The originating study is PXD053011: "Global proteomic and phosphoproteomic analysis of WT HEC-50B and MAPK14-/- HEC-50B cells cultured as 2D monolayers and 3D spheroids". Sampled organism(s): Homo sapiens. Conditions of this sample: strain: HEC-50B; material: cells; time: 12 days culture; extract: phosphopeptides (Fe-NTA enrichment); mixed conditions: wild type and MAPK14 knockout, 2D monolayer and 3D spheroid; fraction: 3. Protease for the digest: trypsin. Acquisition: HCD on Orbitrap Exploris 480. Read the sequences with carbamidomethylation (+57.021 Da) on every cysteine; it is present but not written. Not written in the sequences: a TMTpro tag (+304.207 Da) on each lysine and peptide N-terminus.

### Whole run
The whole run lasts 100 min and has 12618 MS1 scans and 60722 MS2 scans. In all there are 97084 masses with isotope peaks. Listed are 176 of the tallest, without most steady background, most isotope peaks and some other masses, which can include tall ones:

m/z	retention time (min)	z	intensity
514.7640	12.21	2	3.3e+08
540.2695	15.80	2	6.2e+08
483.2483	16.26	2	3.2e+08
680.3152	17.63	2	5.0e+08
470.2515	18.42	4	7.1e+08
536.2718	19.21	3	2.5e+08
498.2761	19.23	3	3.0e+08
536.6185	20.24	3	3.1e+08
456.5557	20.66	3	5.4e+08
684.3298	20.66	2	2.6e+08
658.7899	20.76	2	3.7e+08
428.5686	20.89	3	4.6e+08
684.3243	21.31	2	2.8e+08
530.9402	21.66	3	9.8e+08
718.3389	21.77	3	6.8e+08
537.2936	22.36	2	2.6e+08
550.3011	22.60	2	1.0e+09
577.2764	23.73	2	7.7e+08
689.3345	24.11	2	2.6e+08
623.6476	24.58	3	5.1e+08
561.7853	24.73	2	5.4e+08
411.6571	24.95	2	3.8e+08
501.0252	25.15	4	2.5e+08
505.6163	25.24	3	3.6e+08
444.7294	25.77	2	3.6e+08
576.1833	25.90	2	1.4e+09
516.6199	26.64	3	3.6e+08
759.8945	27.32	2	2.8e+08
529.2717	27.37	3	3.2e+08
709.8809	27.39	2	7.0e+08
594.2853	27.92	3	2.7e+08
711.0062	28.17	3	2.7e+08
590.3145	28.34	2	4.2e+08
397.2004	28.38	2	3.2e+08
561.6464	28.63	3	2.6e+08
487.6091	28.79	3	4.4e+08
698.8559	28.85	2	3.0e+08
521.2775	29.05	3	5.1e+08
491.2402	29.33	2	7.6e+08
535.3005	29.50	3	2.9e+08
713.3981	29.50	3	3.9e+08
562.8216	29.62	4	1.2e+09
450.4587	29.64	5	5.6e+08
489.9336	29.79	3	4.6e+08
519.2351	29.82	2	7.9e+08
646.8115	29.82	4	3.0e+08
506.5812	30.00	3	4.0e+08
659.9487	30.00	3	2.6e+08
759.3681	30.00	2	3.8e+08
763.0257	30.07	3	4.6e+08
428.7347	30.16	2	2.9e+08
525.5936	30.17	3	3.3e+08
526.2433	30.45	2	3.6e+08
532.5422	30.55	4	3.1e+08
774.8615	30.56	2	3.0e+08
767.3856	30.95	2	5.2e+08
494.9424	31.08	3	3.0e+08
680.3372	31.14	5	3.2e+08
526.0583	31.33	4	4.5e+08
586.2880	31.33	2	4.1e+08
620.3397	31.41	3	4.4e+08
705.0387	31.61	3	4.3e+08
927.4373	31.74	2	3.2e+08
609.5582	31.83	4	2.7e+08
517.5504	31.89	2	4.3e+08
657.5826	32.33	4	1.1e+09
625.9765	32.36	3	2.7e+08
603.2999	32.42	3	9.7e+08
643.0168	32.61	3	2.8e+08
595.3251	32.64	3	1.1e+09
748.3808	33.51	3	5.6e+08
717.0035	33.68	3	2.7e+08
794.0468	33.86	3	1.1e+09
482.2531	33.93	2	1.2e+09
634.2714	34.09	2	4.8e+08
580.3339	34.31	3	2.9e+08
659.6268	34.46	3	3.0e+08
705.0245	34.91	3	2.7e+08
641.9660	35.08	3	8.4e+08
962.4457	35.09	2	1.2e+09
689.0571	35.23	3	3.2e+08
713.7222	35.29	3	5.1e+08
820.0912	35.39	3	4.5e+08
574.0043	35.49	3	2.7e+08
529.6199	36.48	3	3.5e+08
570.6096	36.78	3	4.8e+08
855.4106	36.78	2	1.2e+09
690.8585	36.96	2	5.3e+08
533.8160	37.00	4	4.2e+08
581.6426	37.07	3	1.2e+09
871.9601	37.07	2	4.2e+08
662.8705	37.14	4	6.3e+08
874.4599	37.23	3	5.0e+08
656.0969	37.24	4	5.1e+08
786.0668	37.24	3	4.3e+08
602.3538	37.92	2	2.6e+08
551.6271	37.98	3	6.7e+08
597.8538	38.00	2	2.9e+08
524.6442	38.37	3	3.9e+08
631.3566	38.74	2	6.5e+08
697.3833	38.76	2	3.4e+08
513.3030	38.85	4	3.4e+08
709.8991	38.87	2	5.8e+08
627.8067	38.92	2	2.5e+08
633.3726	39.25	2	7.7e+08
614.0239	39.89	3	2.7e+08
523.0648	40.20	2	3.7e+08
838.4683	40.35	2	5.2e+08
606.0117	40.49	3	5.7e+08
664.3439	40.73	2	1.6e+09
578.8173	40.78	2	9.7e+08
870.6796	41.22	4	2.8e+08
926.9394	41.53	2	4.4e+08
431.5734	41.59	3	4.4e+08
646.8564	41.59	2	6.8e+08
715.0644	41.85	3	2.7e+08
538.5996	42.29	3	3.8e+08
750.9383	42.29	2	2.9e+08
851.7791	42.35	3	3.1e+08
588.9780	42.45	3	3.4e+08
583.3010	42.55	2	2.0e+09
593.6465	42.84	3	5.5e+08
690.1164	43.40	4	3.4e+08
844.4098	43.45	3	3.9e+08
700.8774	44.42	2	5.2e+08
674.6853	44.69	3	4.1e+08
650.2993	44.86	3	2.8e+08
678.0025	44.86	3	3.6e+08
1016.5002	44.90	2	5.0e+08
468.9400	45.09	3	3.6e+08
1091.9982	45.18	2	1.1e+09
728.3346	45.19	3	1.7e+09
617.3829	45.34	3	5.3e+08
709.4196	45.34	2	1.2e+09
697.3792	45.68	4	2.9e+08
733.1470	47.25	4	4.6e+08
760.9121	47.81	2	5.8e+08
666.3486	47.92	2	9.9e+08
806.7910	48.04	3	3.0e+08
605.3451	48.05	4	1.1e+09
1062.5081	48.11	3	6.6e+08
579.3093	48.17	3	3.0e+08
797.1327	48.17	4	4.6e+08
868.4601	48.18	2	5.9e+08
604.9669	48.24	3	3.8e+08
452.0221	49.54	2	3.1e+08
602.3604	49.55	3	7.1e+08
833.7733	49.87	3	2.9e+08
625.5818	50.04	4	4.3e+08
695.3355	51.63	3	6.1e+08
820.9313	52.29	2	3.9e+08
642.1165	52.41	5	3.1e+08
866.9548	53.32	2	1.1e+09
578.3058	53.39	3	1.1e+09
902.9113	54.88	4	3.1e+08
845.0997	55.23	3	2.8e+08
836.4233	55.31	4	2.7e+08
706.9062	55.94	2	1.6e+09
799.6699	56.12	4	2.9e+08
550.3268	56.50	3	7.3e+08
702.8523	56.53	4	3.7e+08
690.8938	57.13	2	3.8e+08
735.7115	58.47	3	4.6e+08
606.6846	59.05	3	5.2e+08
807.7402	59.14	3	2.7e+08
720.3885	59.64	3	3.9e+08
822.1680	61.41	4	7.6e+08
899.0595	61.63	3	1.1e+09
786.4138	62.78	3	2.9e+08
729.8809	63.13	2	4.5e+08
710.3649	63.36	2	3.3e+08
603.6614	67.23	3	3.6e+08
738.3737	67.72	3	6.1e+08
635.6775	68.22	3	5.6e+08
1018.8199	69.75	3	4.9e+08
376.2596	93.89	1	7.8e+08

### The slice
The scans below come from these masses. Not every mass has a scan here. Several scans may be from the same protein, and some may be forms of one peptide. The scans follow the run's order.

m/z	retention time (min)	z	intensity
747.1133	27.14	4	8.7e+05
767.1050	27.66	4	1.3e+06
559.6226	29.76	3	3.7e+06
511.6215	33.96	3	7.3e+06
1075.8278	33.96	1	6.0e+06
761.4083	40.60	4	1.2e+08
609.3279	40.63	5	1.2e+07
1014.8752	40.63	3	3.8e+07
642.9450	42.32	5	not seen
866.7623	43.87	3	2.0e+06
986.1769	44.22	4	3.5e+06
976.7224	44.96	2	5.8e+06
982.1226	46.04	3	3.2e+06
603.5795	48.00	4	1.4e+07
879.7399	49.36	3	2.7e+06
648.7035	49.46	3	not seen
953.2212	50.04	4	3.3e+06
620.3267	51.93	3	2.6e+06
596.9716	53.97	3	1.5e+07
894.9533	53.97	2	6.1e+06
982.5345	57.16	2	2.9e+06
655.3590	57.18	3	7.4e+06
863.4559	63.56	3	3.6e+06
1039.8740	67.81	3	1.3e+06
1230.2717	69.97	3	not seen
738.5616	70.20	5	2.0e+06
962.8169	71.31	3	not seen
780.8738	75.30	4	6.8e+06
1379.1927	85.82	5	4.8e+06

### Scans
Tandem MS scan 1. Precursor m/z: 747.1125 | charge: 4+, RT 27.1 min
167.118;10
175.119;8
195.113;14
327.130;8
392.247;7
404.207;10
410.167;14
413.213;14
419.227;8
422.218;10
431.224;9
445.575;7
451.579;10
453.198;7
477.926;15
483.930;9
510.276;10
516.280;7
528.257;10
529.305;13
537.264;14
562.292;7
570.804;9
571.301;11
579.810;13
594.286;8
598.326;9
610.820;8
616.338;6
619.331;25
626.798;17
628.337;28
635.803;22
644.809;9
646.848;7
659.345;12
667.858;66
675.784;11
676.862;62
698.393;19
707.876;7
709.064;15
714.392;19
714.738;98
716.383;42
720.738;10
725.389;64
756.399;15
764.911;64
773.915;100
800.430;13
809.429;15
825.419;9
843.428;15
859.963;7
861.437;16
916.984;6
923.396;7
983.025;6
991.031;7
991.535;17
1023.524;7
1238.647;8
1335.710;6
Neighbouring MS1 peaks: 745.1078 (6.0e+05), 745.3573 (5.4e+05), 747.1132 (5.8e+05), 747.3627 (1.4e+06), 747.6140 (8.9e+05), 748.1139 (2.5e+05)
Annotation:
m/z 167.118: int(PP-CO)
m/z 175.119: y1
m/z 195.113: int(PP)
m/z 327.130: int(PDN)
m/z 392.247: b1
m/z 419.227: y11^3
m/z 422.218: b6-H3PO4^2
m/z 451.579: y12^3
m/z 483.930: y13^3
m/z 516.280: y14^3
m/z 528.257: b8-H3PO4^2
m/z 529.305: b2
m/z 570.804: y10-H2O^2
m/z 571.301: y10-NH3^2
m/z 579.810: y10^2
m/z 598.326: b3-H2O
m/z 616.338: b3
m/z 619.331: y11-H2O^2
m/z 628.337: y11^2
m/z 635.803: b10-H3PO4^2
m/z 667.858: y12-H2O^2
m/z 675.784: b10-H2O^2
m/z 676.862: y12^2
m/z 716.383: y13-H2O^2
m/z 725.389: y13^2
m/z 756.399: b5-H2O
m/z 764.911: y14-H2O^2
m/z 773.915: y14^2
m/z 800.430: y15-H2O^2
m/z 809.429: y15^2
m/z 843.428: b6-H3PO4
m/z 859.963: y16^2
m/z 916.984: y17^2
m/z 923.396: b6-H2O
m/z 1238.647: y11-NH3
Interpretation: SHSGTS(+79.97)PDNTAPPPPPPRPQPSHSR, uncertain; alternatively SHSGTSPDNT(+79.97)APPPPPPRPQPSHSR, outside chance; alternatively SHSGT(+79.97)SPDNTAPPPPPPRPQPSHSR, outside chance; alternatively SHS(+79.97)GTSPDNTAPPPPPPRPQPSHSR, outside chance

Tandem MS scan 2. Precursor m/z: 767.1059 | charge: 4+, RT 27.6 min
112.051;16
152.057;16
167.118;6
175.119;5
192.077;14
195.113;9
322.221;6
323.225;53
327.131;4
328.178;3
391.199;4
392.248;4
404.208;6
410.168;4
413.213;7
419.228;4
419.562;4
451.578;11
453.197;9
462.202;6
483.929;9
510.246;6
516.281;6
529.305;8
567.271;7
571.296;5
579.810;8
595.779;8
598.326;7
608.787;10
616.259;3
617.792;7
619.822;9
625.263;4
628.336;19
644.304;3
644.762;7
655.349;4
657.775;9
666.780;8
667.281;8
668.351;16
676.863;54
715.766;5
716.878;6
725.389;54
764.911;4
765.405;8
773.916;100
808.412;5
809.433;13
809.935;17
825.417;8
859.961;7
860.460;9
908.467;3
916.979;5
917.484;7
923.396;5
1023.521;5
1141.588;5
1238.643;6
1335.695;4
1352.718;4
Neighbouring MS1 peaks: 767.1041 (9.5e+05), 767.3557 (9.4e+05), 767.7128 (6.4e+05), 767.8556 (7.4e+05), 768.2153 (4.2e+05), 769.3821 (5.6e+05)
Annotation:
m/z 167.118: int(PP-CO)
m/z 175.119: y1
m/z 195.113: int(PP)
m/z 327.131: int(PDN)
m/z 328.178: b4-H3PO4^2
m/z 392.248: b1
m/z 419.228: y11^3
m/z 419.562: y11^3+i
m/z 451.578: y12^3
m/z 462.202: b6-H3PO4^2
m/z 483.929: y13^3
m/z 516.281: y14^3
m/z 529.305: b2
m/z 571.296: y10-NH3^2
m/z 579.810: y10^2
m/z 598.326: b3-H3PO4
m/z 619.822: y11-NH3^2
m/z 625.263: b9-H3PO4^2
m/z 628.336: y11^2
m/z 655.349: b4-H3PO4
m/z 668.351: y12-NH3^2
m/z 676.863: y12^2
m/z 715.766: b10-H2O^2
m/z 716.878: y13-NH3^2
m/z 725.389: y13^2
m/z 764.911: y14-H2O^2
m/z 765.405: y14-NH3^2
m/z 773.916: y14^2
m/z 808.412: y7
m/z 809.433: y15^2
m/z 809.935: y15^2+i
m/z 859.961: y16^2
m/z 860.460: y16^2+i
m/z 908.467: y17-NH3^2
m/z 916.979: y17^2
m/z 917.484: y17^2+i
m/z 923.396: b6-H3PO4
m/z 1141.588: y10-NH3
m/z 1238.643: y11-NH3
m/z 1335.695: y12-NH3
m/z 1352.718: y12
Interpretation: SHS(+79.97)GTS(+79.97)PDNTAPPPPPPRPQPSHSR, favoured; alternatively SHS(+79.97)GT(+79.97)SPDNTAPPPPPPRPQPSHSR, outside chance; alternatively SHSGT(+79.97)S(+79.97)PDNTAPPPPPPRPQPSHSR, outside chance

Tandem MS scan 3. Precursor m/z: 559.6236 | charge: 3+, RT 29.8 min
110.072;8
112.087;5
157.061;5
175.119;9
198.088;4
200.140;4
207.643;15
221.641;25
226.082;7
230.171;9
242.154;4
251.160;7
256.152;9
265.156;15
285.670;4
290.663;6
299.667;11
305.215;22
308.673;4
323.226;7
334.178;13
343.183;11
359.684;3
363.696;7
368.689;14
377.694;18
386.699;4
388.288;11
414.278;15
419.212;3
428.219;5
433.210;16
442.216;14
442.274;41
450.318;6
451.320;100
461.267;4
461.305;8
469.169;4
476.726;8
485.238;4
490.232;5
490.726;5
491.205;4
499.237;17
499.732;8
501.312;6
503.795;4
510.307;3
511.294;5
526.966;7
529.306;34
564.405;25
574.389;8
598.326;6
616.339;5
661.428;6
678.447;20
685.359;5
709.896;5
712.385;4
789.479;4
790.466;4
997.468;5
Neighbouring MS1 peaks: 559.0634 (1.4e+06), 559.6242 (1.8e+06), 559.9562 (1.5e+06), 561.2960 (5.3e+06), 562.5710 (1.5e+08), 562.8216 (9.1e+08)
Annotation:
m/z 110.072: immonium H
m/z 221.641: b1^2
m/z 256.152: b2-H2O^2
m/z 265.156: b2^2
m/z 299.667: b3-H2O^2
m/z 305.215: intact tag
m/z 308.673: b3^2
m/z 343.183: b4-H3PO4^2
m/z 386.699: b5-H3PO4^2
m/z 414.278: a1
m/z 442.274: b1
m/z 451.320: y1
m/z 491.205: b6-H2O^2
m/z 501.312: a2
m/z 511.294: b2-H2O
m/z 526.966: prec-H3PO4^3
m/z 529.306: b2
m/z 564.405: y2
m/z 598.326: b3-H2O
m/z 616.339: b3
m/z 678.447: y3
m/z 685.359: b4-H3PO4
m/z 789.479: y4-H2O
m/z 790.466: y4-NH3
Interpretation: HSSS(+79.97)SENIK, favoured; alternatively HSS(+79.97)SSENIK, outside chance; alternatively HSSSS(+79.97)ENIK, outside chance

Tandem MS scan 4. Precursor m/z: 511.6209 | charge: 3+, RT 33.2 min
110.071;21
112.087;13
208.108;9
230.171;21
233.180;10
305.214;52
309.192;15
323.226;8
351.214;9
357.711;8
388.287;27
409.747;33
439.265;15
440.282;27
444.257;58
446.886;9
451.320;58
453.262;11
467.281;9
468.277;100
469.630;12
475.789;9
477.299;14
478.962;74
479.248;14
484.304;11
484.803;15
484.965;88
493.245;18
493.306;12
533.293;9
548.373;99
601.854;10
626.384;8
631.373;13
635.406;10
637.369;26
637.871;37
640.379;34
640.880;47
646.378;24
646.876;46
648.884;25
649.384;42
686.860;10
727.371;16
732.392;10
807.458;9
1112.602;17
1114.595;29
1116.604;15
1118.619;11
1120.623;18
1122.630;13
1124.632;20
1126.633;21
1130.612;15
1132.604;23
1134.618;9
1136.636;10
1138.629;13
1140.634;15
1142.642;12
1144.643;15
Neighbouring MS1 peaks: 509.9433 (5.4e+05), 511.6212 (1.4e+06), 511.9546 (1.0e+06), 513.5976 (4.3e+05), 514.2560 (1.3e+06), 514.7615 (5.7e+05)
Annotation:
m/z 305.214: intact tag
m/z 440.282: a1
m/z 451.320: y1
m/z 468.277: b1
m/z 533.293: y7^2
m/z 548.373: y2
m/z 635.406: y3
Interpretation: YDVTDSPK, uncertain

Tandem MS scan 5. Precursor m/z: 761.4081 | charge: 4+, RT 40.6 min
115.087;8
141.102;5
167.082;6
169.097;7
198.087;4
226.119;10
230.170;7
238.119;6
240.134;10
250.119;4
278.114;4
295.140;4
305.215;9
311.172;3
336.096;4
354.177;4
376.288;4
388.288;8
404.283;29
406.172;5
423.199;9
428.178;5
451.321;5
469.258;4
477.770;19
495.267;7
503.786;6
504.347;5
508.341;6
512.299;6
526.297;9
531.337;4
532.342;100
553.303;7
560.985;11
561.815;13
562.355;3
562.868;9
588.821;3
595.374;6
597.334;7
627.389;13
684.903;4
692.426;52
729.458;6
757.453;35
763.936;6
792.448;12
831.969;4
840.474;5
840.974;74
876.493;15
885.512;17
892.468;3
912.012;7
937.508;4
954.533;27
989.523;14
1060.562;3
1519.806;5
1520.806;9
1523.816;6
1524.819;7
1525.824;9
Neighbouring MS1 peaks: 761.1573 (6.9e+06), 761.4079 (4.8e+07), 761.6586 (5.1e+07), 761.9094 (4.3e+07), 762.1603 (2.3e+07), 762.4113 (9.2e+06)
Annotation:
m/z 141.102: int(PA-CO)
m/z 169.097: int(PA)
m/z 226.119: int(QP)
m/z 240.134: int(PAA)
m/z 305.215: intact tag
m/z 311.172: int(PAAA)
m/z 336.096: int(S(+79.97)PA)
m/z 354.177: int(QPQ)
m/z 376.288: a1
m/z 404.283: b1
m/z 428.178: int(PGGTD)
m/z 451.321: y1
m/z 504.347: a2
m/z 508.341: y2
m/z 532.342: b2
m/z 560.985: y11^3
m/z 562.355: int(EK)
m/z 562.868: y5^2
m/z 595.374: y3
m/z 627.389: y6^2
m/z 684.903: y7^2
m/z 692.426: y4
m/z 729.458: a4
m/z 757.453: b4
m/z 763.936: y9^2
m/z 792.448: y10^2
m/z 831.969: y11-H2O^2
m/z 840.974: y11^2
m/z 876.493: y12^2
m/z 885.512: b5
m/z 912.012: y13^2
m/z 954.533: b6-H3PO4
Interpretation: VQPQQS(+79.97)PAAAPGGTDEKPSGK, secure

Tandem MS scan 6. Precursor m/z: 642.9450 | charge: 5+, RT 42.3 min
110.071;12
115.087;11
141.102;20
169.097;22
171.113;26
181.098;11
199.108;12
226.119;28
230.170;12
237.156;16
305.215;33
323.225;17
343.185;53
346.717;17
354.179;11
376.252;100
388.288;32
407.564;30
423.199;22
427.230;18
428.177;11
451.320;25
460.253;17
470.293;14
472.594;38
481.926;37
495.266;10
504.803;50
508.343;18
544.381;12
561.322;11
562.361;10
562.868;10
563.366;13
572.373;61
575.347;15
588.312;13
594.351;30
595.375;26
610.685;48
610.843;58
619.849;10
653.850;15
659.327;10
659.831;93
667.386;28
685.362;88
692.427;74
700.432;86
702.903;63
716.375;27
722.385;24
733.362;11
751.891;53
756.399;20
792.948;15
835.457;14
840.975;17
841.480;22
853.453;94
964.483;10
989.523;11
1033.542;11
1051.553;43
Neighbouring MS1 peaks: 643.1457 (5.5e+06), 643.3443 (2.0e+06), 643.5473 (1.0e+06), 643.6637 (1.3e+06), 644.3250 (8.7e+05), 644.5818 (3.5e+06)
Against scan 5, the neutral mass is about 168.09 Da heavier. Recurring here: scan 5's y1, y2, y3, y4, y5^2 and y11^2. Shifted by that mass: scan 5's b1 to 572.373 (b3 here), b2 to 700.432 (b4 here).
Annotation:
m/z 226.119: int(APG)
m/z 305.215: intact tag
m/z 346.717: y4^2
m/z 354.179: int(QPQ)
m/z 376.252: b1
m/z 428.177: int(PGGTD)
m/z 451.320: y1
m/z 508.343: y2
m/z 544.381: a3
m/z 562.868: y5^2
m/z 563.366: y5^2+i
m/z 572.373: b3
m/z 595.375: y3
m/z 692.427: y4
m/z 700.432: b4
m/z 840.975: y11^2
m/z 841.480: y11^2+i
Interpretation: APVQPQQS(+79.97)PAAAPGGTDEKPSGK, probable

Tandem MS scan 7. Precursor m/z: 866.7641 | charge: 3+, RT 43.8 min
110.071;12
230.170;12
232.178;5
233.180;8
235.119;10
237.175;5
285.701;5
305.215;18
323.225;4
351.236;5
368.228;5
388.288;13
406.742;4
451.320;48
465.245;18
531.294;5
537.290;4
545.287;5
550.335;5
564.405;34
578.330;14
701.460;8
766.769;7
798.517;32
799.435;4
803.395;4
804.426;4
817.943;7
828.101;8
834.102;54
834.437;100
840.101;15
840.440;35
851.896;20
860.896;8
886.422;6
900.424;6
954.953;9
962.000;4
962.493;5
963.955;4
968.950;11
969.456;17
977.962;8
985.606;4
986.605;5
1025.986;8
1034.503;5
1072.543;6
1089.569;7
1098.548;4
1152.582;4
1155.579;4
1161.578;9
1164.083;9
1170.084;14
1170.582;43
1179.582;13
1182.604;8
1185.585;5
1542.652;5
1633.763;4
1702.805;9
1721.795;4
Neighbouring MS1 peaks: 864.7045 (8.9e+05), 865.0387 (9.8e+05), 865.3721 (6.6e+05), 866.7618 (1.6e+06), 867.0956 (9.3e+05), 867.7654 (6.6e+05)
Annotation:
m/z 110.071: immonium H
m/z 305.215: intact tag
m/z 351.236: y3^2
m/z 451.320: y1
m/z 465.245: b1
m/z 545.287: b6^2
m/z 550.335: a2
m/z 564.405: y2
m/z 578.330: b2
m/z 701.460: y3
m/z 798.517: y4
m/z 804.426: b4
m/z 834.102: prec-H3PO4^3
m/z 834.437: prec-H3PO4^3+i
m/z 851.896: b12-H3PO4^2
m/z 900.424: b13-H3PO4^2
m/z 968.950: b14-H3PO4^2
m/z 969.456: b14-H3PO4^2+i
m/z 1072.543: b6-NH3
m/z 1089.569: b6
m/z 1633.763: b11
Interpretation: CLPEREPASCES(+79.97)PHLK, probable

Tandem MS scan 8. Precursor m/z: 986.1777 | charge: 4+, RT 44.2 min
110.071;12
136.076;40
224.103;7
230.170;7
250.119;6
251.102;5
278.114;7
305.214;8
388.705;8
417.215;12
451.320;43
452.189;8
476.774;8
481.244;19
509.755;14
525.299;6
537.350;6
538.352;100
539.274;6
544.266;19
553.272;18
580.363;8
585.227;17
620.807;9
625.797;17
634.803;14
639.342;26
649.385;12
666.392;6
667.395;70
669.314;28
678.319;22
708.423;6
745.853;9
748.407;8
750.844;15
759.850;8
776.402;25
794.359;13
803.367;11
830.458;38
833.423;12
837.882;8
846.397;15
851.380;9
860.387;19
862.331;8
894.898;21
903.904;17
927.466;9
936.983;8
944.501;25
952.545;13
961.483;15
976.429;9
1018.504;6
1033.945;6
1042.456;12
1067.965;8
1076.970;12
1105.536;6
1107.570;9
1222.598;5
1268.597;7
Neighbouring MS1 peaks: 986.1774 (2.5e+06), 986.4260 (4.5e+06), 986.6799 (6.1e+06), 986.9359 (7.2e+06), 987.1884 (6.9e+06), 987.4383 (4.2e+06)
Annotation:
m/z 110.071: immonium H
m/z 136.076: immonium Y
m/z 250.119: int(YN-CO)
m/z 251.102: int(SY)
m/z 278.114: int(YN)
m/z 305.214: intact tag
m/z 388.705: b4^2
m/z 417.215: b5^2
m/z 451.320: y1
m/z 481.244: b6^2
m/z 509.755: b7^2
m/z 525.299: b2
m/z 538.352: y2
m/z 544.266: b8-H2O^2
m/z 553.272: b8^2
m/z 625.797: b9-H2O^2
m/z 634.803: b9^2
m/z 639.342: b3
m/z 649.385: y3-H2O
m/z 667.395: y3
m/z 669.314: b10-H2O^2
m/z 678.319: b10^2
m/z 748.407: a4
m/z 750.844: b11-H2O^2
m/z 759.850: b11^2
m/z 776.402: b4
m/z 794.359: b12-H2O^2
m/z 803.367: b12^2
m/z 830.458: y4
m/z 833.423: b5
m/z 837.882: y14-NH3^2
m/z 846.397: y14^2
m/z 851.380: b13-H2O^2
m/z 860.387: b13^2
m/z 894.898: b14-H2O^2
m/z 903.904: b14^2
m/z 927.466: y5-NH3
m/z 944.501: y5
m/z 961.483: b6
m/z 976.429: b15-H2O^2
m/z 1018.504: b7
m/z 1033.945: b16-NH3^2
m/z 1042.456: b16^2
m/z 1076.970: b17-H3PO4^2
m/z 1105.536: b8
m/z 1107.570: y6
m/z 1222.598: y7
m/z 1268.597: b9
Interpretation: GYNHGQGSYSYSNSYNS(+79.97)PGGGGGSDYNYESK, favoured; alternatively GYNHGQGSYSYSNS(+79.97)YNSPGGGGGSDYNYESK, outside chance; alternatively GYNHGQGSYS(+79.97)YSNSYNSPGGGGGSDYNYESK, outside chance; alternatively GYNHGQGSYSYS(+79.97)NSYNSPGGGGGSDYNYESK, outside chance

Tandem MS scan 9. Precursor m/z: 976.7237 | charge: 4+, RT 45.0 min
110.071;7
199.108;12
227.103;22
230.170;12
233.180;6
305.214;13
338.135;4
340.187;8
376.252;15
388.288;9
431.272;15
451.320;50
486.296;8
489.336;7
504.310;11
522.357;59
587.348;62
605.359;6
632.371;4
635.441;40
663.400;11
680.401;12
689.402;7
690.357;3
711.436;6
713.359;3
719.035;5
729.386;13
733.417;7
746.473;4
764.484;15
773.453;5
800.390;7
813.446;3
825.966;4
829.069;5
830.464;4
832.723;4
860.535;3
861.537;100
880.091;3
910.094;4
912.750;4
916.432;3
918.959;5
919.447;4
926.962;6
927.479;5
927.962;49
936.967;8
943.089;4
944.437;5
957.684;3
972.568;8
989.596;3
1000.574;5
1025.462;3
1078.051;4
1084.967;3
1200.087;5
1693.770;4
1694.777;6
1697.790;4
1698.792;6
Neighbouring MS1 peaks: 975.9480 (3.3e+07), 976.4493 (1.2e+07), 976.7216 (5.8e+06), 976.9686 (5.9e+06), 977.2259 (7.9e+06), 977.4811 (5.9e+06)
Annotation:
m/z 110.071: immonium H
m/z 199.108: int(PE-CO)
m/z 227.103: int(PE)
m/z 305.214: intact tag
m/z 340.187: int(PEL)
m/z 376.252: b1
m/z 431.272: y5^2
m/z 451.320: y1
m/z 486.296: b2-H2O
m/z 504.310: b2
m/z 522.357: y2
m/z 587.348: b3-H3PO4
m/z 635.441: y3
m/z 680.401: b7-H3PO4^2
m/z 729.386: b7^2
m/z 746.473: y4-H2O
m/z 764.484: y4
m/z 773.453: int(PENK)
m/z 813.446: b5-H3PO4
m/z 825.966: b10-H3PO4^2
m/z 832.723: b16^3
m/z 861.537: y5
m/z 927.479: b6-H3PO4
m/z 972.568: y6-NH3
m/z 989.596: y6
m/z 1025.462: b6
Interpretation: AQT(+79.97)PENKPGHMEQDEDSCTAQPELAK, secure

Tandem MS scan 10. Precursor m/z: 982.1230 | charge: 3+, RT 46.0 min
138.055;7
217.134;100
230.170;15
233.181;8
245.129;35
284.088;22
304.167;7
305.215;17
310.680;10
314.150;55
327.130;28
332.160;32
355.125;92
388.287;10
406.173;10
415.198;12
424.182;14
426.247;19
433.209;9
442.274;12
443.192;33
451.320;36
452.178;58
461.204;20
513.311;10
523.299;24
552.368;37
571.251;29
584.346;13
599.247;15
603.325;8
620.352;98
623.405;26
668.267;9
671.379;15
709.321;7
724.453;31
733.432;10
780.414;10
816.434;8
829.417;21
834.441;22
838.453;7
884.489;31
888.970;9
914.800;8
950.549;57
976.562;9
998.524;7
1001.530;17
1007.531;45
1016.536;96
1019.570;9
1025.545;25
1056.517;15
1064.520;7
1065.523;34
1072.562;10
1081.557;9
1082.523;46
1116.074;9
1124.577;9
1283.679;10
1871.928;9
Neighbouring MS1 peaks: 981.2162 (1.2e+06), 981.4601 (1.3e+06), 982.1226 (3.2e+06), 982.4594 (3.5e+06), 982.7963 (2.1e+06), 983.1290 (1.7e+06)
Annotation:
m/z 305.215: intact tag
m/z 310.680: y6^2
m/z 426.247: y4
m/z 442.274: b1
m/z 513.311: b2
m/z 523.299: y5
m/z 584.346: b3
m/z 603.325: y6-NH3
m/z 620.352: y6
m/z 671.379: b4
m/z 733.432: y7
m/z 816.434: b5-H2O
m/z 834.441: b5
m/z 976.562: y10
m/z 1283.679: y13
Interpretation: HAASYS(+79.97)SDSENQGSYSGVIPPPPGR, uncertain; alternatively HAASYSS(+79.97)DSENQGSYSGVIPPPPGR, outside chance; alternatively HAASYSSDS(+79.97)ENQGSYSGVIPPPPGR, outside chance

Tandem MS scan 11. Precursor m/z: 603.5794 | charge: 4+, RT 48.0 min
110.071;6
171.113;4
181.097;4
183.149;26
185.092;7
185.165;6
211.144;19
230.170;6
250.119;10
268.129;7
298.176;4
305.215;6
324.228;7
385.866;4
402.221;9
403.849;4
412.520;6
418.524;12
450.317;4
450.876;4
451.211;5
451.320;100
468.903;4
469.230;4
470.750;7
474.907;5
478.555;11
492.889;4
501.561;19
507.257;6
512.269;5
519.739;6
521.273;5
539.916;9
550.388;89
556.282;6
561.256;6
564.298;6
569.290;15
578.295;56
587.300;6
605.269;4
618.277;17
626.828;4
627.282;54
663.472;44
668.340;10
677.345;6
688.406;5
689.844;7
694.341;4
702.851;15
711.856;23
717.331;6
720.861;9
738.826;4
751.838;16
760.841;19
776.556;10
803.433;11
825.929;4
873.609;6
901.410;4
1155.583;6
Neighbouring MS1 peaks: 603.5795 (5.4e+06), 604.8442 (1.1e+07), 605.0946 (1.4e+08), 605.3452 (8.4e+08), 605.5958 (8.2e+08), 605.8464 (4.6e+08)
Annotation:
m/z 110.071: immonium H
m/z 183.149: int(PL-CO)
m/z 185.092: int(SP)
m/z 211.144: int(PL)
m/z 298.176: int(SPL)
m/z 305.215: intact tag
m/z 324.228: int(PLL)
m/z 402.221: b5-H3PO4^2
m/z 418.524: b8^3
m/z 450.876: b9^3
m/z 451.211: b5^2
m/z 451.320: y1
m/z 470.750: b6-H3PO4^2
m/z 519.739: b6^2
m/z 521.273: b7-H3PO4^2
m/z 550.388: y2
m/z 561.256: b7-H2O^2
m/z 578.295: b8-H3PO4^2
m/z 618.277: b8-H2O^2
m/z 627.282: b8^2
m/z 663.472: y3
m/z 677.345: b10-H3PO4^2
m/z 688.406: b4-H3PO4
m/z 717.331: b10-H2O^2
m/z 720.861: b11-H3PO4^2
m/z 760.841: b11-H2O^2
m/z 776.556: y4
m/z 803.433: b5-H3PO4
m/z 825.929: b13-H3PO4^2
m/z 873.609: y5
m/z 901.410: b5
m/z 1155.583: b8-H3PO4
Interpretation: RTGS(+79.97)DHTNPTSPLLVK, uncertain; alternatively RT(+79.97)GSDHTNPTSPLLVK, uncertain

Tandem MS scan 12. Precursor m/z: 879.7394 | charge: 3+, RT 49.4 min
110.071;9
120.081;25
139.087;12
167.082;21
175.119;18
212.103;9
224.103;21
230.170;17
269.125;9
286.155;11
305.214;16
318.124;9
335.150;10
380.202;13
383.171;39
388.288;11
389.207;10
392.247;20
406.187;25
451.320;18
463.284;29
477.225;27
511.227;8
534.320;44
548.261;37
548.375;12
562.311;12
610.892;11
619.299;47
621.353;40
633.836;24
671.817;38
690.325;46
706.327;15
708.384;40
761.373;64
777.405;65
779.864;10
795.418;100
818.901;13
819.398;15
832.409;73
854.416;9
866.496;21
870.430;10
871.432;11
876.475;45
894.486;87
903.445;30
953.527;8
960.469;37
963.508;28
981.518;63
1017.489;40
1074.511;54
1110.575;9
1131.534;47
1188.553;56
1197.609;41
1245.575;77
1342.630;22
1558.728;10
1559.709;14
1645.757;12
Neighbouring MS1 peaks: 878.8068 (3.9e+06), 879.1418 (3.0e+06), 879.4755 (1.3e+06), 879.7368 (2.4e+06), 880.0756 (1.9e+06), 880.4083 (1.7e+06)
Annotation:
m/z 120.081: immonium F
m/z 175.119: y1
m/z 212.103: int(PGG)
m/z 269.125: int(PGGG)
m/z 305.214: intact tag
m/z 318.124: y2-NH3
m/z 335.150: y2
m/z 392.247: b1
m/z 406.187: y3
m/z 463.284: b2
m/z 477.225: y4
m/z 534.320: b3
m/z 548.261: y5
m/z 619.299: y6
m/z 621.353: b4
m/z 671.817: y17^2
m/z 706.327: y18-H3PO4^2
m/z 708.384: b5
m/z 761.373: y8
m/z 777.405: b6-H2O
m/z 779.864: y19-H3PO4^2
m/z 795.418: b6
m/z 832.409: y9
m/z 866.496: a7
m/z 876.475: b7-H2O
m/z 894.486: b7
m/z 903.445: y10
m/z 953.527: a8
m/z 960.469: y11
m/z 963.508: b8-H2O
m/z 981.518: b8
m/z 1017.489: y12
m/z 1074.511: y13
m/z 1110.575: b9-H2O
m/z 1131.534: y14
m/z 1188.553: y15
m/z 1197.609: b10-H3PO4
m/z 1245.575: y16
m/z 1342.630: y17
m/z 1558.728: y19-H3PO4
m/z 1645.757: y20-H3PO4
Interpretation: SAASSSVSFS(+79.97)PGGGGGGAAAAAAAACR, secure

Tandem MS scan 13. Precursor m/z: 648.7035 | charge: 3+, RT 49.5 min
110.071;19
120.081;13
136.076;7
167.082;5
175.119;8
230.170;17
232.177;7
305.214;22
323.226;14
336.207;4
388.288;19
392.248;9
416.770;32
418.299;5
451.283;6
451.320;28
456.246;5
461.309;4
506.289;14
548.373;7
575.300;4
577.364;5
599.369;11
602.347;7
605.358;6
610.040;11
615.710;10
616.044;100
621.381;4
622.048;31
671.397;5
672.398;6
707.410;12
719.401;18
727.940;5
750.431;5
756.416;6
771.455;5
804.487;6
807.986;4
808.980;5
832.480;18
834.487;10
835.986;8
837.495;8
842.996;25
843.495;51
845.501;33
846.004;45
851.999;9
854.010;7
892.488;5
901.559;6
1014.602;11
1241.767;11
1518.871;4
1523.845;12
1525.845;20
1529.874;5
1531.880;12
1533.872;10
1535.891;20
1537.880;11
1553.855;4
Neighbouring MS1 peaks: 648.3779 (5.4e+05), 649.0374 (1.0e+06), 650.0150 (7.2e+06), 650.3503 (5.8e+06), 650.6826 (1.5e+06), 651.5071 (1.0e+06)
Annotation:
m/z 305.214: intact tag
m/z 392.248: b1
m/z 416.770: y4^2
m/z 451.283: y5-H3PO4^2
m/z 451.320: y1
m/z 506.289: b2
m/z 577.364: a3
m/z 605.358: b3
m/z 616.044: prec-H3PO4^3
m/z 621.381: y9-H3PO4^2
m/z 719.401: b5
m/z 727.940: y11-H3PO4^2
m/z 804.487: a6
m/z 832.480: b6
m/z 901.559: y5-H3PO4
m/z 1241.767: y9-H3PO4
Interpretation: SNVGGLLS(+79.97)PQRK, secure

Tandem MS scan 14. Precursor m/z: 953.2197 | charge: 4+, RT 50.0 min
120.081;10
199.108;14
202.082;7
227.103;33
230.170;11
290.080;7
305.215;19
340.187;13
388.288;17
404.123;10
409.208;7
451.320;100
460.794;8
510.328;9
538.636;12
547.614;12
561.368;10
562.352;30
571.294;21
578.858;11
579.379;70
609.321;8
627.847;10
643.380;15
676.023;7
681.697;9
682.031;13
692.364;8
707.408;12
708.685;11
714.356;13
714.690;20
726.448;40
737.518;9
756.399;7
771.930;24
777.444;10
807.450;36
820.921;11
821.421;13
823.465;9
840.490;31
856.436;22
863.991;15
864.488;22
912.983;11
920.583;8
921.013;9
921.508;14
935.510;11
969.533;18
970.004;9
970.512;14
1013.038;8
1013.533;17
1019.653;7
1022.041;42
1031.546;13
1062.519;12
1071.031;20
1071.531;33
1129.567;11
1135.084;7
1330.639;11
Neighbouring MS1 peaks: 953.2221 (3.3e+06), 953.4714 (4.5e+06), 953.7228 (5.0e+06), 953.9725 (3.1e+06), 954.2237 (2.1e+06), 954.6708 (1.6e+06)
Annotation:
m/z 120.081: immonium F
m/z 199.108: int(PE-CO)
m/z 202.082: int(NS)
m/z 227.103: int(PE)
m/z 290.080: int(CE)
m/z 305.215: intact tag
m/z 340.187: int(PEL)
m/z 404.123: int(NCE)
m/z 451.320: y1
m/z 460.794: b3-H3PO4^2
m/z 510.328: b4-H3PO4^2
m/z 547.614: b8^3
m/z 561.368: y2-H2O
m/z 562.352: y2-NH3
m/z 571.294: b9^3
m/z 578.858: b5-H3PO4^2
m/z 579.379: y2
m/z 627.847: b5^2
m/z 643.380: b6-H3PO4^2
m/z 692.364: b6^2
m/z 707.408: b7-H3PO4^2
m/z 714.356: b13^3
m/z 714.690: b13^3+i
m/z 726.448: y3
m/z 737.518: b1
m/z 756.399: b7^2
m/z 771.930: b8-H3PO4^2
m/z 807.450: b9-H3PO4^2
m/z 820.921: b8^2
m/z 821.421: b8^2+i
m/z 823.465: y4-NH3
m/z 840.490: y4
m/z 856.436: b9^2
m/z 863.991: b10-H3PO4^2
m/z 864.488: b10-H3PO4^2+i
m/z 912.983: b10^2
m/z 920.583: b3-H3PO4
m/z 921.013: b11-H3PO4^2
m/z 921.508: b11-H3PO4^2+i
m/z 969.533: y5
m/z 970.004: b11^2
m/z 970.512: b11^2+i
m/z 1019.653: b4-H3PO4
m/z 1022.041: b13-H3PO4^2
m/z 1062.519: b13-NH3^2
m/z 1071.031: b13^2
m/z 1071.531: b13^2+i
m/z 1129.567: y6
m/z 1135.084: b15-H3PO4^2
m/z 1330.639: y8
Interpretation: KNS(+79.97)VHEQEAINSDPELSNCENFQK, secure

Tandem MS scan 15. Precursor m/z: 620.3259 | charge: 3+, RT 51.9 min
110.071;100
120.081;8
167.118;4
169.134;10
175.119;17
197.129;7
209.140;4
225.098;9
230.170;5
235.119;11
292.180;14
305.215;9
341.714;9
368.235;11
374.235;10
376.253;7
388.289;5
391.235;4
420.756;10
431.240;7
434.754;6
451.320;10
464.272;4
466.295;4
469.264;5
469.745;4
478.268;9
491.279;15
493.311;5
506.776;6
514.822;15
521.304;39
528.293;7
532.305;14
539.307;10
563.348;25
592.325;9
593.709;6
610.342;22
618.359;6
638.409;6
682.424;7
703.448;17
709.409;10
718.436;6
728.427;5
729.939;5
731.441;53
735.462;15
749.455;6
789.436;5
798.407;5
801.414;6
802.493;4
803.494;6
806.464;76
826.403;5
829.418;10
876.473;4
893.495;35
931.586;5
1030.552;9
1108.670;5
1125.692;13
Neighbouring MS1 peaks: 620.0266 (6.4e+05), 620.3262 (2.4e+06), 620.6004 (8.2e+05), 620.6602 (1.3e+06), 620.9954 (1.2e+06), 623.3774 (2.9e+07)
Annotation:
m/z 110.071: immonium H
m/z 120.081: immonium F
m/z 169.134: int(PV-CO)
m/z 175.119: y1
m/z 197.129: int(PV)
m/z 225.098: int(HS)
m/z 305.215: intact tag
m/z 434.754: b5-H3PO4^2
m/z 464.272: y4-H2O
m/z 478.268: b6-H3PO4^2
m/z 506.776: y10-H2O^2
m/z 521.304: b2-H3PO4
m/z 539.307: y5
m/z 610.342: y6
m/z 618.359: b3-H3PO4
m/z 709.409: y7
m/z 731.441: b4-H3PO4
m/z 789.436: y8-NH3
m/z 806.464: y8
m/z 829.418: b4
m/z 876.473: y9-NH3
m/z 893.495: y9
m/z 1030.552: y10
Interpretation: S(+79.97)FPLHSPVAGVAHR, secure

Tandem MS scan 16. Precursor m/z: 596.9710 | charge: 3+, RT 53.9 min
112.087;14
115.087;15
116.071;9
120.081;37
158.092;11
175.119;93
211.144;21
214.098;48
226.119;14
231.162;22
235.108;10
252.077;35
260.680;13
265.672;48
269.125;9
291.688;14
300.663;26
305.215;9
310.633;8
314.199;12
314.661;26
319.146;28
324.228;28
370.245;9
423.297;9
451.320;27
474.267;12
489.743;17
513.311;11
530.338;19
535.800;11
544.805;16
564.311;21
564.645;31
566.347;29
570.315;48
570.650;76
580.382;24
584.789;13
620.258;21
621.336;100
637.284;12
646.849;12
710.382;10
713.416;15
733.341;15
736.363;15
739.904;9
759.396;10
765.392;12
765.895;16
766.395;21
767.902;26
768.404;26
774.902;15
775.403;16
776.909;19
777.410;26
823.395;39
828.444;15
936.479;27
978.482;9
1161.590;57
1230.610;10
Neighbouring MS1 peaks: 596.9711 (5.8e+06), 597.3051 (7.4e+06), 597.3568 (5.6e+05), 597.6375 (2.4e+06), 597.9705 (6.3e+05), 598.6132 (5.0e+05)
Annotation:
m/z 112.087: immonium R-NH3
m/z 120.081: immonium F
m/z 158.092: y1-NH3
m/z 175.119: y1
m/z 231.162: b1^2
m/z 265.672: b2-H3PO4^2
m/z 305.215: intact tag
m/z 314.199: b3-H3PO4^2
m/z 314.661: b2^2
m/z 474.267: y4
m/z 530.338: b2-H3PO4
m/z 535.800: b7-H3PO4^2
m/z 564.311: prec-H3PO4^3
m/z 564.645: prec-H3PO4^3+i
m/z 584.789: b7^2
m/z 621.336: y5
m/z 736.363: y6
m/z 823.395: y7
m/z 936.479: y8
m/z 1161.590: y10
m/z 1230.610: y11-H3PO4
Interpretation: RS(+79.97)PQLSDFGLER, secure

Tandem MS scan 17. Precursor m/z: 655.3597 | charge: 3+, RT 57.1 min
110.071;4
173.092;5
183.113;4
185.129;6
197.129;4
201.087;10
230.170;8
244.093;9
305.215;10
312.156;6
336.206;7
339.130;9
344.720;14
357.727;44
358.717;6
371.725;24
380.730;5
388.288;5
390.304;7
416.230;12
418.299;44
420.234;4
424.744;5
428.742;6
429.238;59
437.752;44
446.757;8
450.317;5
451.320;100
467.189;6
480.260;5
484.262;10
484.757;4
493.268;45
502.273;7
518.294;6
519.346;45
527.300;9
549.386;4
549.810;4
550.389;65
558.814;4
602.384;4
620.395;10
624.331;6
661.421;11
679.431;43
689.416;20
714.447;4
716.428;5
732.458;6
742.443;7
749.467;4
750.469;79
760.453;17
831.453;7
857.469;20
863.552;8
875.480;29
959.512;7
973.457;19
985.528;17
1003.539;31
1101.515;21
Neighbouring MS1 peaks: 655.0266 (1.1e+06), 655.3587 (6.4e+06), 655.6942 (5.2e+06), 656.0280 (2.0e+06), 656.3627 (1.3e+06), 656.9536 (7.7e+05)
Annotation:
m/z 173.092: int(AE-CO)
m/z 185.129: int(IA)
m/z 201.087: int(AE)
m/z 244.093: int(DQ)
m/z 305.215: intact tag
m/z 390.304: a1
m/z 418.299: b1
m/z 451.320: y1
m/z 519.346: b2
m/z 550.389: y2
m/z 602.384: b3-H2O
m/z 620.395: b3
m/z 661.421: y3-H2O
m/z 679.431: y3
m/z 689.416: b4-H3PO4
m/z 732.458: y4-H2O
m/z 750.469: y4
m/z 760.453: b5-H3PO4
m/z 863.552: y5
m/z 875.480: b6-H3PO4
m/z 973.457: b6
m/z 1003.539: b7-H3PO4
m/z 1101.515: b7
Interpretation: ITTS(+79.97)ADQIAEVK, secure

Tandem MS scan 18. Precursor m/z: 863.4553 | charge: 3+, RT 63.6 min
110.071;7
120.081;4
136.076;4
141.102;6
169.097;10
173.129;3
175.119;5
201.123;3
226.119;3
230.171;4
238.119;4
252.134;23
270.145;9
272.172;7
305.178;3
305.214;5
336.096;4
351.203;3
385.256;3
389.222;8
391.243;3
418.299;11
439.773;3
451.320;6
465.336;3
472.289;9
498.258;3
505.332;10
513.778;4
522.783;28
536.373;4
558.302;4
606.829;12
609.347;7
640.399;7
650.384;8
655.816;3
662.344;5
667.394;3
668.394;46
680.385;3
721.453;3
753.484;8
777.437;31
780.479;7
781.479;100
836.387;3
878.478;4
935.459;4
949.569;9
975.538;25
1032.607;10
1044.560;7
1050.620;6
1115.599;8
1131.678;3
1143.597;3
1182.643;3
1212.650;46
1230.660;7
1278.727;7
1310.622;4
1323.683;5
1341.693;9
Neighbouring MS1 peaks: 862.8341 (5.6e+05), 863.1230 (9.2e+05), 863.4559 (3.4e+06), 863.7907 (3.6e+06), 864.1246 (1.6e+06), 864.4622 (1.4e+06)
Annotation:
m/z 110.071: immonium H
m/z 136.076: immonium Y
m/z 141.102: int(PA-CO)
m/z 169.097: int(PA)
m/z 173.129: int(TV-CO)
m/z 175.119: y1
m/z 201.123: int(TV)
m/z 252.134: int(PAT-H2O)
m/z 270.145: int(PAT)
m/z 272.172: y2
m/z 305.178: y5^2
m/z 305.214: intact tag
m/z 336.096: int(PAS(+79.97))
m/z 385.256: y3
m/z 389.222: y7^2
m/z 418.299: b1
m/z 472.289: y4
m/z 498.258: int(PATVE)
m/z 505.332: b2
m/z 522.783: y10-H3PO4^2
m/z 558.302: y11-H3PO4^2
m/z 606.829: y12-H3PO4^2
m/z 609.347: y5
m/z 640.399: a3
m/z 650.384: b3-H2O
m/z 655.816: y12^2
m/z 668.394: b3
m/z 680.385: y6
m/z 753.484: a4
m/z 777.437: y7
m/z 781.479: b4
m/z 878.478: y8
m/z 949.569: b6
m/z 975.538: y9
m/z 1032.607: b7-H2O
m/z 1044.560: y10-H3PO4
m/z 1050.620: b7
m/z 1115.599: y11-H3PO4
m/z 1131.678: b8-H2O
m/z 1212.650: y12-H3PO4
m/z 1278.727: b9
m/z 1310.622: y12
m/z 1341.693: y13-H3PO4
Interpretation: LSYLPATVEPAS(+79.97)PTPAHSLPR, secure

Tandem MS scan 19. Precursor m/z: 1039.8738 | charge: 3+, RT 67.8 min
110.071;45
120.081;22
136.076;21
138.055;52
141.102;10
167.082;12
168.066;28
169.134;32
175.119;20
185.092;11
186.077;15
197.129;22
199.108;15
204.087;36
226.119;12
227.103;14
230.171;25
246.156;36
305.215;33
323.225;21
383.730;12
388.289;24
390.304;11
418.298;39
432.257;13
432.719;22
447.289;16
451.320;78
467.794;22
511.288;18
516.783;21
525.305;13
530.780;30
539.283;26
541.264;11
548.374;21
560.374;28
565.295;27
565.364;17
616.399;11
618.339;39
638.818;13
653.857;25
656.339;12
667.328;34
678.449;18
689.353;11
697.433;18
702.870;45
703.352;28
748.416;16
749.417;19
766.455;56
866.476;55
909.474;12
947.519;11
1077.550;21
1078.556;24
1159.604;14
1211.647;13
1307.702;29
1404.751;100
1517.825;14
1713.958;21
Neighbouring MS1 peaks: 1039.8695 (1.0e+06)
Annotation:
m/z 110.071: immonium H
m/z 167.082: int(PS-H2O)
m/z 169.134: int(PV-CO)
m/z 175.119: y1
m/z 185.092: int(PS)
m/z 197.129: int(PV)
m/z 199.108: int(PT)
m/z 226.119: int(GAP)
m/z 246.156: y2
m/z 305.215: intact tag
m/z 383.730: b5-H3PO4^2
m/z 432.257: b6-H3PO4^2
m/z 432.719: b5^2
m/z 447.289: b2
m/z 525.305: b8-H3PO4^2
m/z 530.780: b7^2
m/z 539.283: int(PPSSGL)
m/z 541.264: int(PVSEGA)
m/z 560.374: b3
m/z 565.295: b8-H2O^2
m/z 618.339: b10-H3PO4^2
m/z 638.818: b9^2
m/z 653.857: b11-H3PO4^2
m/z 656.339: y6
m/z 667.328: b10^2
m/z 697.433: b4
m/z 766.455: b5-H3PO4
m/z 866.476: y8
m/z 1307.702: y13
m/z 1404.751: y14
m/z 1517.825: y15
m/z 1713.958: y17
Interpretation: AALHS(+79.97)PVSEGAPVIPPSSGLPLPTPDAR, probable

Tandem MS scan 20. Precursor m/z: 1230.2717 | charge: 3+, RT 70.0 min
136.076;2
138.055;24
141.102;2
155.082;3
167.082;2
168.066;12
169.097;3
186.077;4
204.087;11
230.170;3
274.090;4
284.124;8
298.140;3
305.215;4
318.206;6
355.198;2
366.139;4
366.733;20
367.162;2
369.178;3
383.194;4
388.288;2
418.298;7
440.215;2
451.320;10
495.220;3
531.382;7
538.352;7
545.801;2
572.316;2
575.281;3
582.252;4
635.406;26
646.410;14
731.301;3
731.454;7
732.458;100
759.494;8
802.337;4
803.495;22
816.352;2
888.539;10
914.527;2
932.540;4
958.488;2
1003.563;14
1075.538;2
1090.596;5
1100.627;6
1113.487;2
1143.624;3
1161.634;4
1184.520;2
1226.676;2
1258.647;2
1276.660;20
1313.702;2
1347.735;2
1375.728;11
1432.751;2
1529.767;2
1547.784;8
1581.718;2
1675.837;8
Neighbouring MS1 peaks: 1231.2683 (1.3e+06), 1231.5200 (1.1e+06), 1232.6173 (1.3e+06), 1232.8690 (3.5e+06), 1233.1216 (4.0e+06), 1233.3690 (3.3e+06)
Annotation:
m/z 136.076: immonium Y
m/z 141.102: int(PA-CO)
m/z 155.082: int(PG)
m/z 169.097: int(PA)
m/z 284.124: int(PGE)
m/z 298.140: int(PAE)
m/z 305.215: intact tag
m/z 318.206: y3^2
m/z 366.733: y4^2
m/z 369.178: int(PAEA)
m/z 383.194: int(PGEV)
m/z 418.298: b1
m/z 440.215: int(PGEVG)
m/z 451.320: y1
m/z 531.382: b2
m/z 538.352: y2
m/z 635.406: y3
m/z 646.410: b3
m/z 732.458: y4
m/z 759.494: b4
m/z 803.495: y5
m/z 888.539: b5
m/z 914.527: y6-H2O
m/z 932.540: y6
m/z 958.488: y17-H3PO4^2
m/z 1003.563: b6
m/z 1090.596: b7
m/z 1100.627: y8
m/z 1143.624: b8-H2O
m/z 1161.634: b8
m/z 1226.676: y10-H3PO4
m/z 1258.647: b9-H2O
m/z 1276.660: b9
m/z 1313.702: y11-H3PO4
m/z 1347.735: a10
m/z 1375.728: b10
m/z 1432.751: b11
m/z 1529.767: b12-H2O
m/z 1547.784: b12
m/z 1675.837: b13
Interpretation: LIDLEDSADVGDQPGEVGYSGS(+79.97)PAEAPPSK, favoured; alternatively LIDLEDSADVGDQPGEVGYS(+79.97)GSPAEAPPSK, outside chance

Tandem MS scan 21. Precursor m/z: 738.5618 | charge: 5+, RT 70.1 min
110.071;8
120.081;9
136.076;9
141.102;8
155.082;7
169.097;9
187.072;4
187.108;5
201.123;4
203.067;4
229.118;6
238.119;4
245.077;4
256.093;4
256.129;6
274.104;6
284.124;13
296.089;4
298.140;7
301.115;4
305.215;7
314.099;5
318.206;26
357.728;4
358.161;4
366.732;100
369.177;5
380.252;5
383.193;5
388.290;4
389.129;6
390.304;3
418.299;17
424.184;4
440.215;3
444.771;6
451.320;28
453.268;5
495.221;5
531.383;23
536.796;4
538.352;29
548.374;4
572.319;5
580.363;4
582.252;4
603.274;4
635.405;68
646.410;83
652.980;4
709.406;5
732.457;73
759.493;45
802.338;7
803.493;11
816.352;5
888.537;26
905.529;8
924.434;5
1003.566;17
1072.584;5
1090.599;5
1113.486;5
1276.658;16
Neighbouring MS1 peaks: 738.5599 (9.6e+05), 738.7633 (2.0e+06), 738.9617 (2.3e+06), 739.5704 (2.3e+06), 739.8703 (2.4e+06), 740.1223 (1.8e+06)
Annotation:
m/z 136.076: immonium Y
m/z 141.102: int(PA-CO)
m/z 155.082: int(PG)
m/z 169.097: int(PA)
m/z 187.072: int(AD)
m/z 201.123: int(ID-CO)
m/z 203.067: int(DS)
m/z 229.118: int(ID)
m/z 245.077: int(ED)
m/z 256.093: int(DSA-H2O)
m/z 274.104: int(DSA)
m/z 284.124: int(PGE)
m/z 298.140: int(PAE)
m/z 301.115: int(GDQ)
m/z 305.215: intact tag
m/z 318.206: y3^2
m/z 357.728: y4-H2O^2
m/z 358.161: int(DLE)
m/z 366.732: y4^2
m/z 369.177: int(PAEA)
m/z 383.193: int(PGEV)
m/z 389.129: int(DSAD)
m/z 390.304: a1
m/z 418.299: b1
m/z 440.215: int(PGEVG)
m/z 451.320: y1
m/z 531.383: b2
m/z 538.352: y2
m/z 603.274: int(PGEVGY)
m/z 635.405: y3
m/z 646.410: b3
m/z 732.457: y4
m/z 759.493: b4
m/z 803.493: y5
m/z 888.537: b5
m/z 1003.566: b6
m/z 1072.584: b7-H2O
m/z 1090.599: b7
m/z 1276.658: b9
Interpretation: LIDLEDSADVGDQPGEVGYSGS(+79.97)PAEAPPSK, favoured; alternatively LIDLEDSADVGDQPGEVGYS(+79.97)GSPAEAPPSK, outside chance; alternatively LIDLEDSADVGDQPGEVGY(+79.97)SGSPAEAPPSK, outside chance

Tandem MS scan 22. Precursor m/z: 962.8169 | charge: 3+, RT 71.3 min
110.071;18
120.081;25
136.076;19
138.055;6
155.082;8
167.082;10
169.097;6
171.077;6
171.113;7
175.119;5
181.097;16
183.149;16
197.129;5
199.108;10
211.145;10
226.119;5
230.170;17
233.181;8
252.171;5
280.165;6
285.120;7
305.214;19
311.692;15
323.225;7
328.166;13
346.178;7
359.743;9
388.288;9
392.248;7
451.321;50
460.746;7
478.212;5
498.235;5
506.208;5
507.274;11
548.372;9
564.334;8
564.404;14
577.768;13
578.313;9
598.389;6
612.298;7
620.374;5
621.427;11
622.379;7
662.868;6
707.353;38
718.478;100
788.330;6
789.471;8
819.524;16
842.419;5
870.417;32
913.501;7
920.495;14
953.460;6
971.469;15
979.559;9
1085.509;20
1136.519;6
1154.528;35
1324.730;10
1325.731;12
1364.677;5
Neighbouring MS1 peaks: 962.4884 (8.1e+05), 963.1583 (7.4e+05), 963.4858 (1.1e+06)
Annotation:
m/z 120.081: immonium F
m/z 136.076: immonium Y
m/z 155.082: int(PG)
m/z 171.113: int(GL)
m/z 181.097: int(PT-H2O)
m/z 183.149: int(PL-CO)
m/z 197.129: int(VP)
m/z 199.108: int(PT)
m/z 211.145: int(PL)
m/z 305.214: intact tag
m/z 328.166: int(PTF-H2O)
m/z 346.178: int(PTF)
m/z 359.743: y4^2
m/z 392.248: b1
m/z 451.321: y1
m/z 506.208: int(PTFC)
m/z 507.274: b2
m/z 564.404: y2
m/z 578.313: b3
m/z 621.427: y3
m/z 662.868: y9^2
m/z 707.353: b4
m/z 718.478: y4
m/z 819.524: y5
m/z 842.419: a5
m/z 870.417: b5
m/z 953.460: b6-H2O
m/z 971.469: b6
m/z 979.559: y6
m/z 1085.509: b7
m/z 1154.528: b8-H3PO4
m/z 1324.730: y9
m/z 1325.731: y9+i
m/z 1364.677: b10-H3PO4
Interpretation: SDAEYTNS(+79.97)PLVPTFCTPGLK picked at isotope +1, secure

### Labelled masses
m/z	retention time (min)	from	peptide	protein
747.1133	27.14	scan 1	SHSGTS(+79.97)PDNTAPPPPPPRPQPSHSR (site uncertain)	REPS1
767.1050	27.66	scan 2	SHS(+79.97)GTS(+79.97)PDNTAPPPPPPRPQPSHSR (site uncertain)	REPS1
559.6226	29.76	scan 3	HSSS(+79.97)SENIK (site uncertain)	SSH2
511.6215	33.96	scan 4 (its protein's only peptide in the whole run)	YDVTDSPK (only a guess)	FRRS1, if the peptide is right (rests on one peptide)
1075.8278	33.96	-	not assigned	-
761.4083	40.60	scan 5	VQPQQS(+79.97)PAAAPGGTDEKPSGK	PSMD2
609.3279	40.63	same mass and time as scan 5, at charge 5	VQPQQS(+79.97)PAAAPGGTDEKPSGK	PSMD2
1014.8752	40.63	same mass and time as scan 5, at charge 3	VQPQQS(+79.97)PAAAPGGTDEKPSGK	PSMD2
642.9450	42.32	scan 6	APVQPQQS(+79.97)PAAAPGGTDEKPSGK	PSMD2
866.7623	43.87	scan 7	CLPEREPASCES(+79.97)PHLK	SSH2
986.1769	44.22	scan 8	GYNHGQGSYSYSNSYNS(+79.97)PGGGGGSDYNYESK (site uncertain)	ILF3
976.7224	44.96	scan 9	AQT(+79.97)PENKPGHMEQDEDSCTAQPELAK	SSH2
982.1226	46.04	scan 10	HAASYS(+79.97)SDSENQGSYSGVIPPPPGR (site uncertain)	REPS1
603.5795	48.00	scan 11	RTGS(+79.97)DHTNPTSPLLVK (site uncertain)	REPS1
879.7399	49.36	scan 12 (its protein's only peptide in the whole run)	SAASSSVSFS(+79.97)PGGGGGGAAAAAAAACR	MSANTD2 (rests on one peptide)
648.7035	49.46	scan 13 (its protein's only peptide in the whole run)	SNVGGLLS(+79.97)PQRK	EYA3 (rests on one peptide)
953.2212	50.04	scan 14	KNS(+79.97)VHEQEAINSDPELSNCENFQK	SKA3
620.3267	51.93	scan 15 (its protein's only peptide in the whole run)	S(+79.97)FPLHSPVAGVAHR	NEURL4 (rests on one peptide)
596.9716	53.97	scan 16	RS(+79.97)PQLSDFGLER	SKA3
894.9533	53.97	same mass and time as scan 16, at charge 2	RS(+79.97)PQLSDFGLER	SKA3
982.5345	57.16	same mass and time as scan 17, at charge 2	ITTS(+79.97)ADQIAEVK	SSH2
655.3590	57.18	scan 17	ITTS(+79.97)ADQIAEVK	SSH2
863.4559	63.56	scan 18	LSYLPATVEPAS(+79.97)PTPAHSLPR	SPHK2
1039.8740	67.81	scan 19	AALHS(+79.97)PVSEGAPVIPPSSGLPLPTPDAR	SPHK2
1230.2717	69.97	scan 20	LIDLEDSADVGDQPGEVGYSGS(+79.97)PAEAPPSK (site uncertain)	REPS1
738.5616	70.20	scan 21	LIDLEDSADVGDQPGEVGYSGS(+79.97)PAEAPPSK (site uncertain)	REPS1
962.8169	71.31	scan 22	SDAEYTNS(+79.97)PLVPTFCTPGLK picked at isotope +1	SKA3
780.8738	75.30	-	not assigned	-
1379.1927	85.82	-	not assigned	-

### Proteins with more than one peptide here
- Scans 1, 2, 10, 11, 20 and 21: 4 peptides of RalBP1-associated Eps domain-containing protein 1 (REPS1, Q96D71). These scans cover residues 112-136, 371-400, 472-487 and 535-559 of its 796 residues.
- Scans 3, 7, 9 and 17: 4 peptides of Protein phosphatase Slingshot homolog 2 (SSH2, Q76I76). These scans cover residues 484-495, 793-818, 1214-1222 and 1272-1287 of its 1423 residues.
- Scans 5 and 6: 2 peptides of 26S proteasome non-ATPase regulatory subunit 2 (PSMD2, Q13200). These scans cover residues 9-31 of its 908 residues.
- Scans 14, 16 and 22: 3 peptides of Spindle and kinetochore-associated protein 3 (SKA3, Q8IX90). These scans cover residues 108-131, 154-165 and 276-295 of its 412 residues.
- Scans 18 and 19: 2 peptides of Sphingosine kinase 2 (SPHK2, Q9NRA0). These scans cover residues 376-396 and 480-507 of its 654 residues.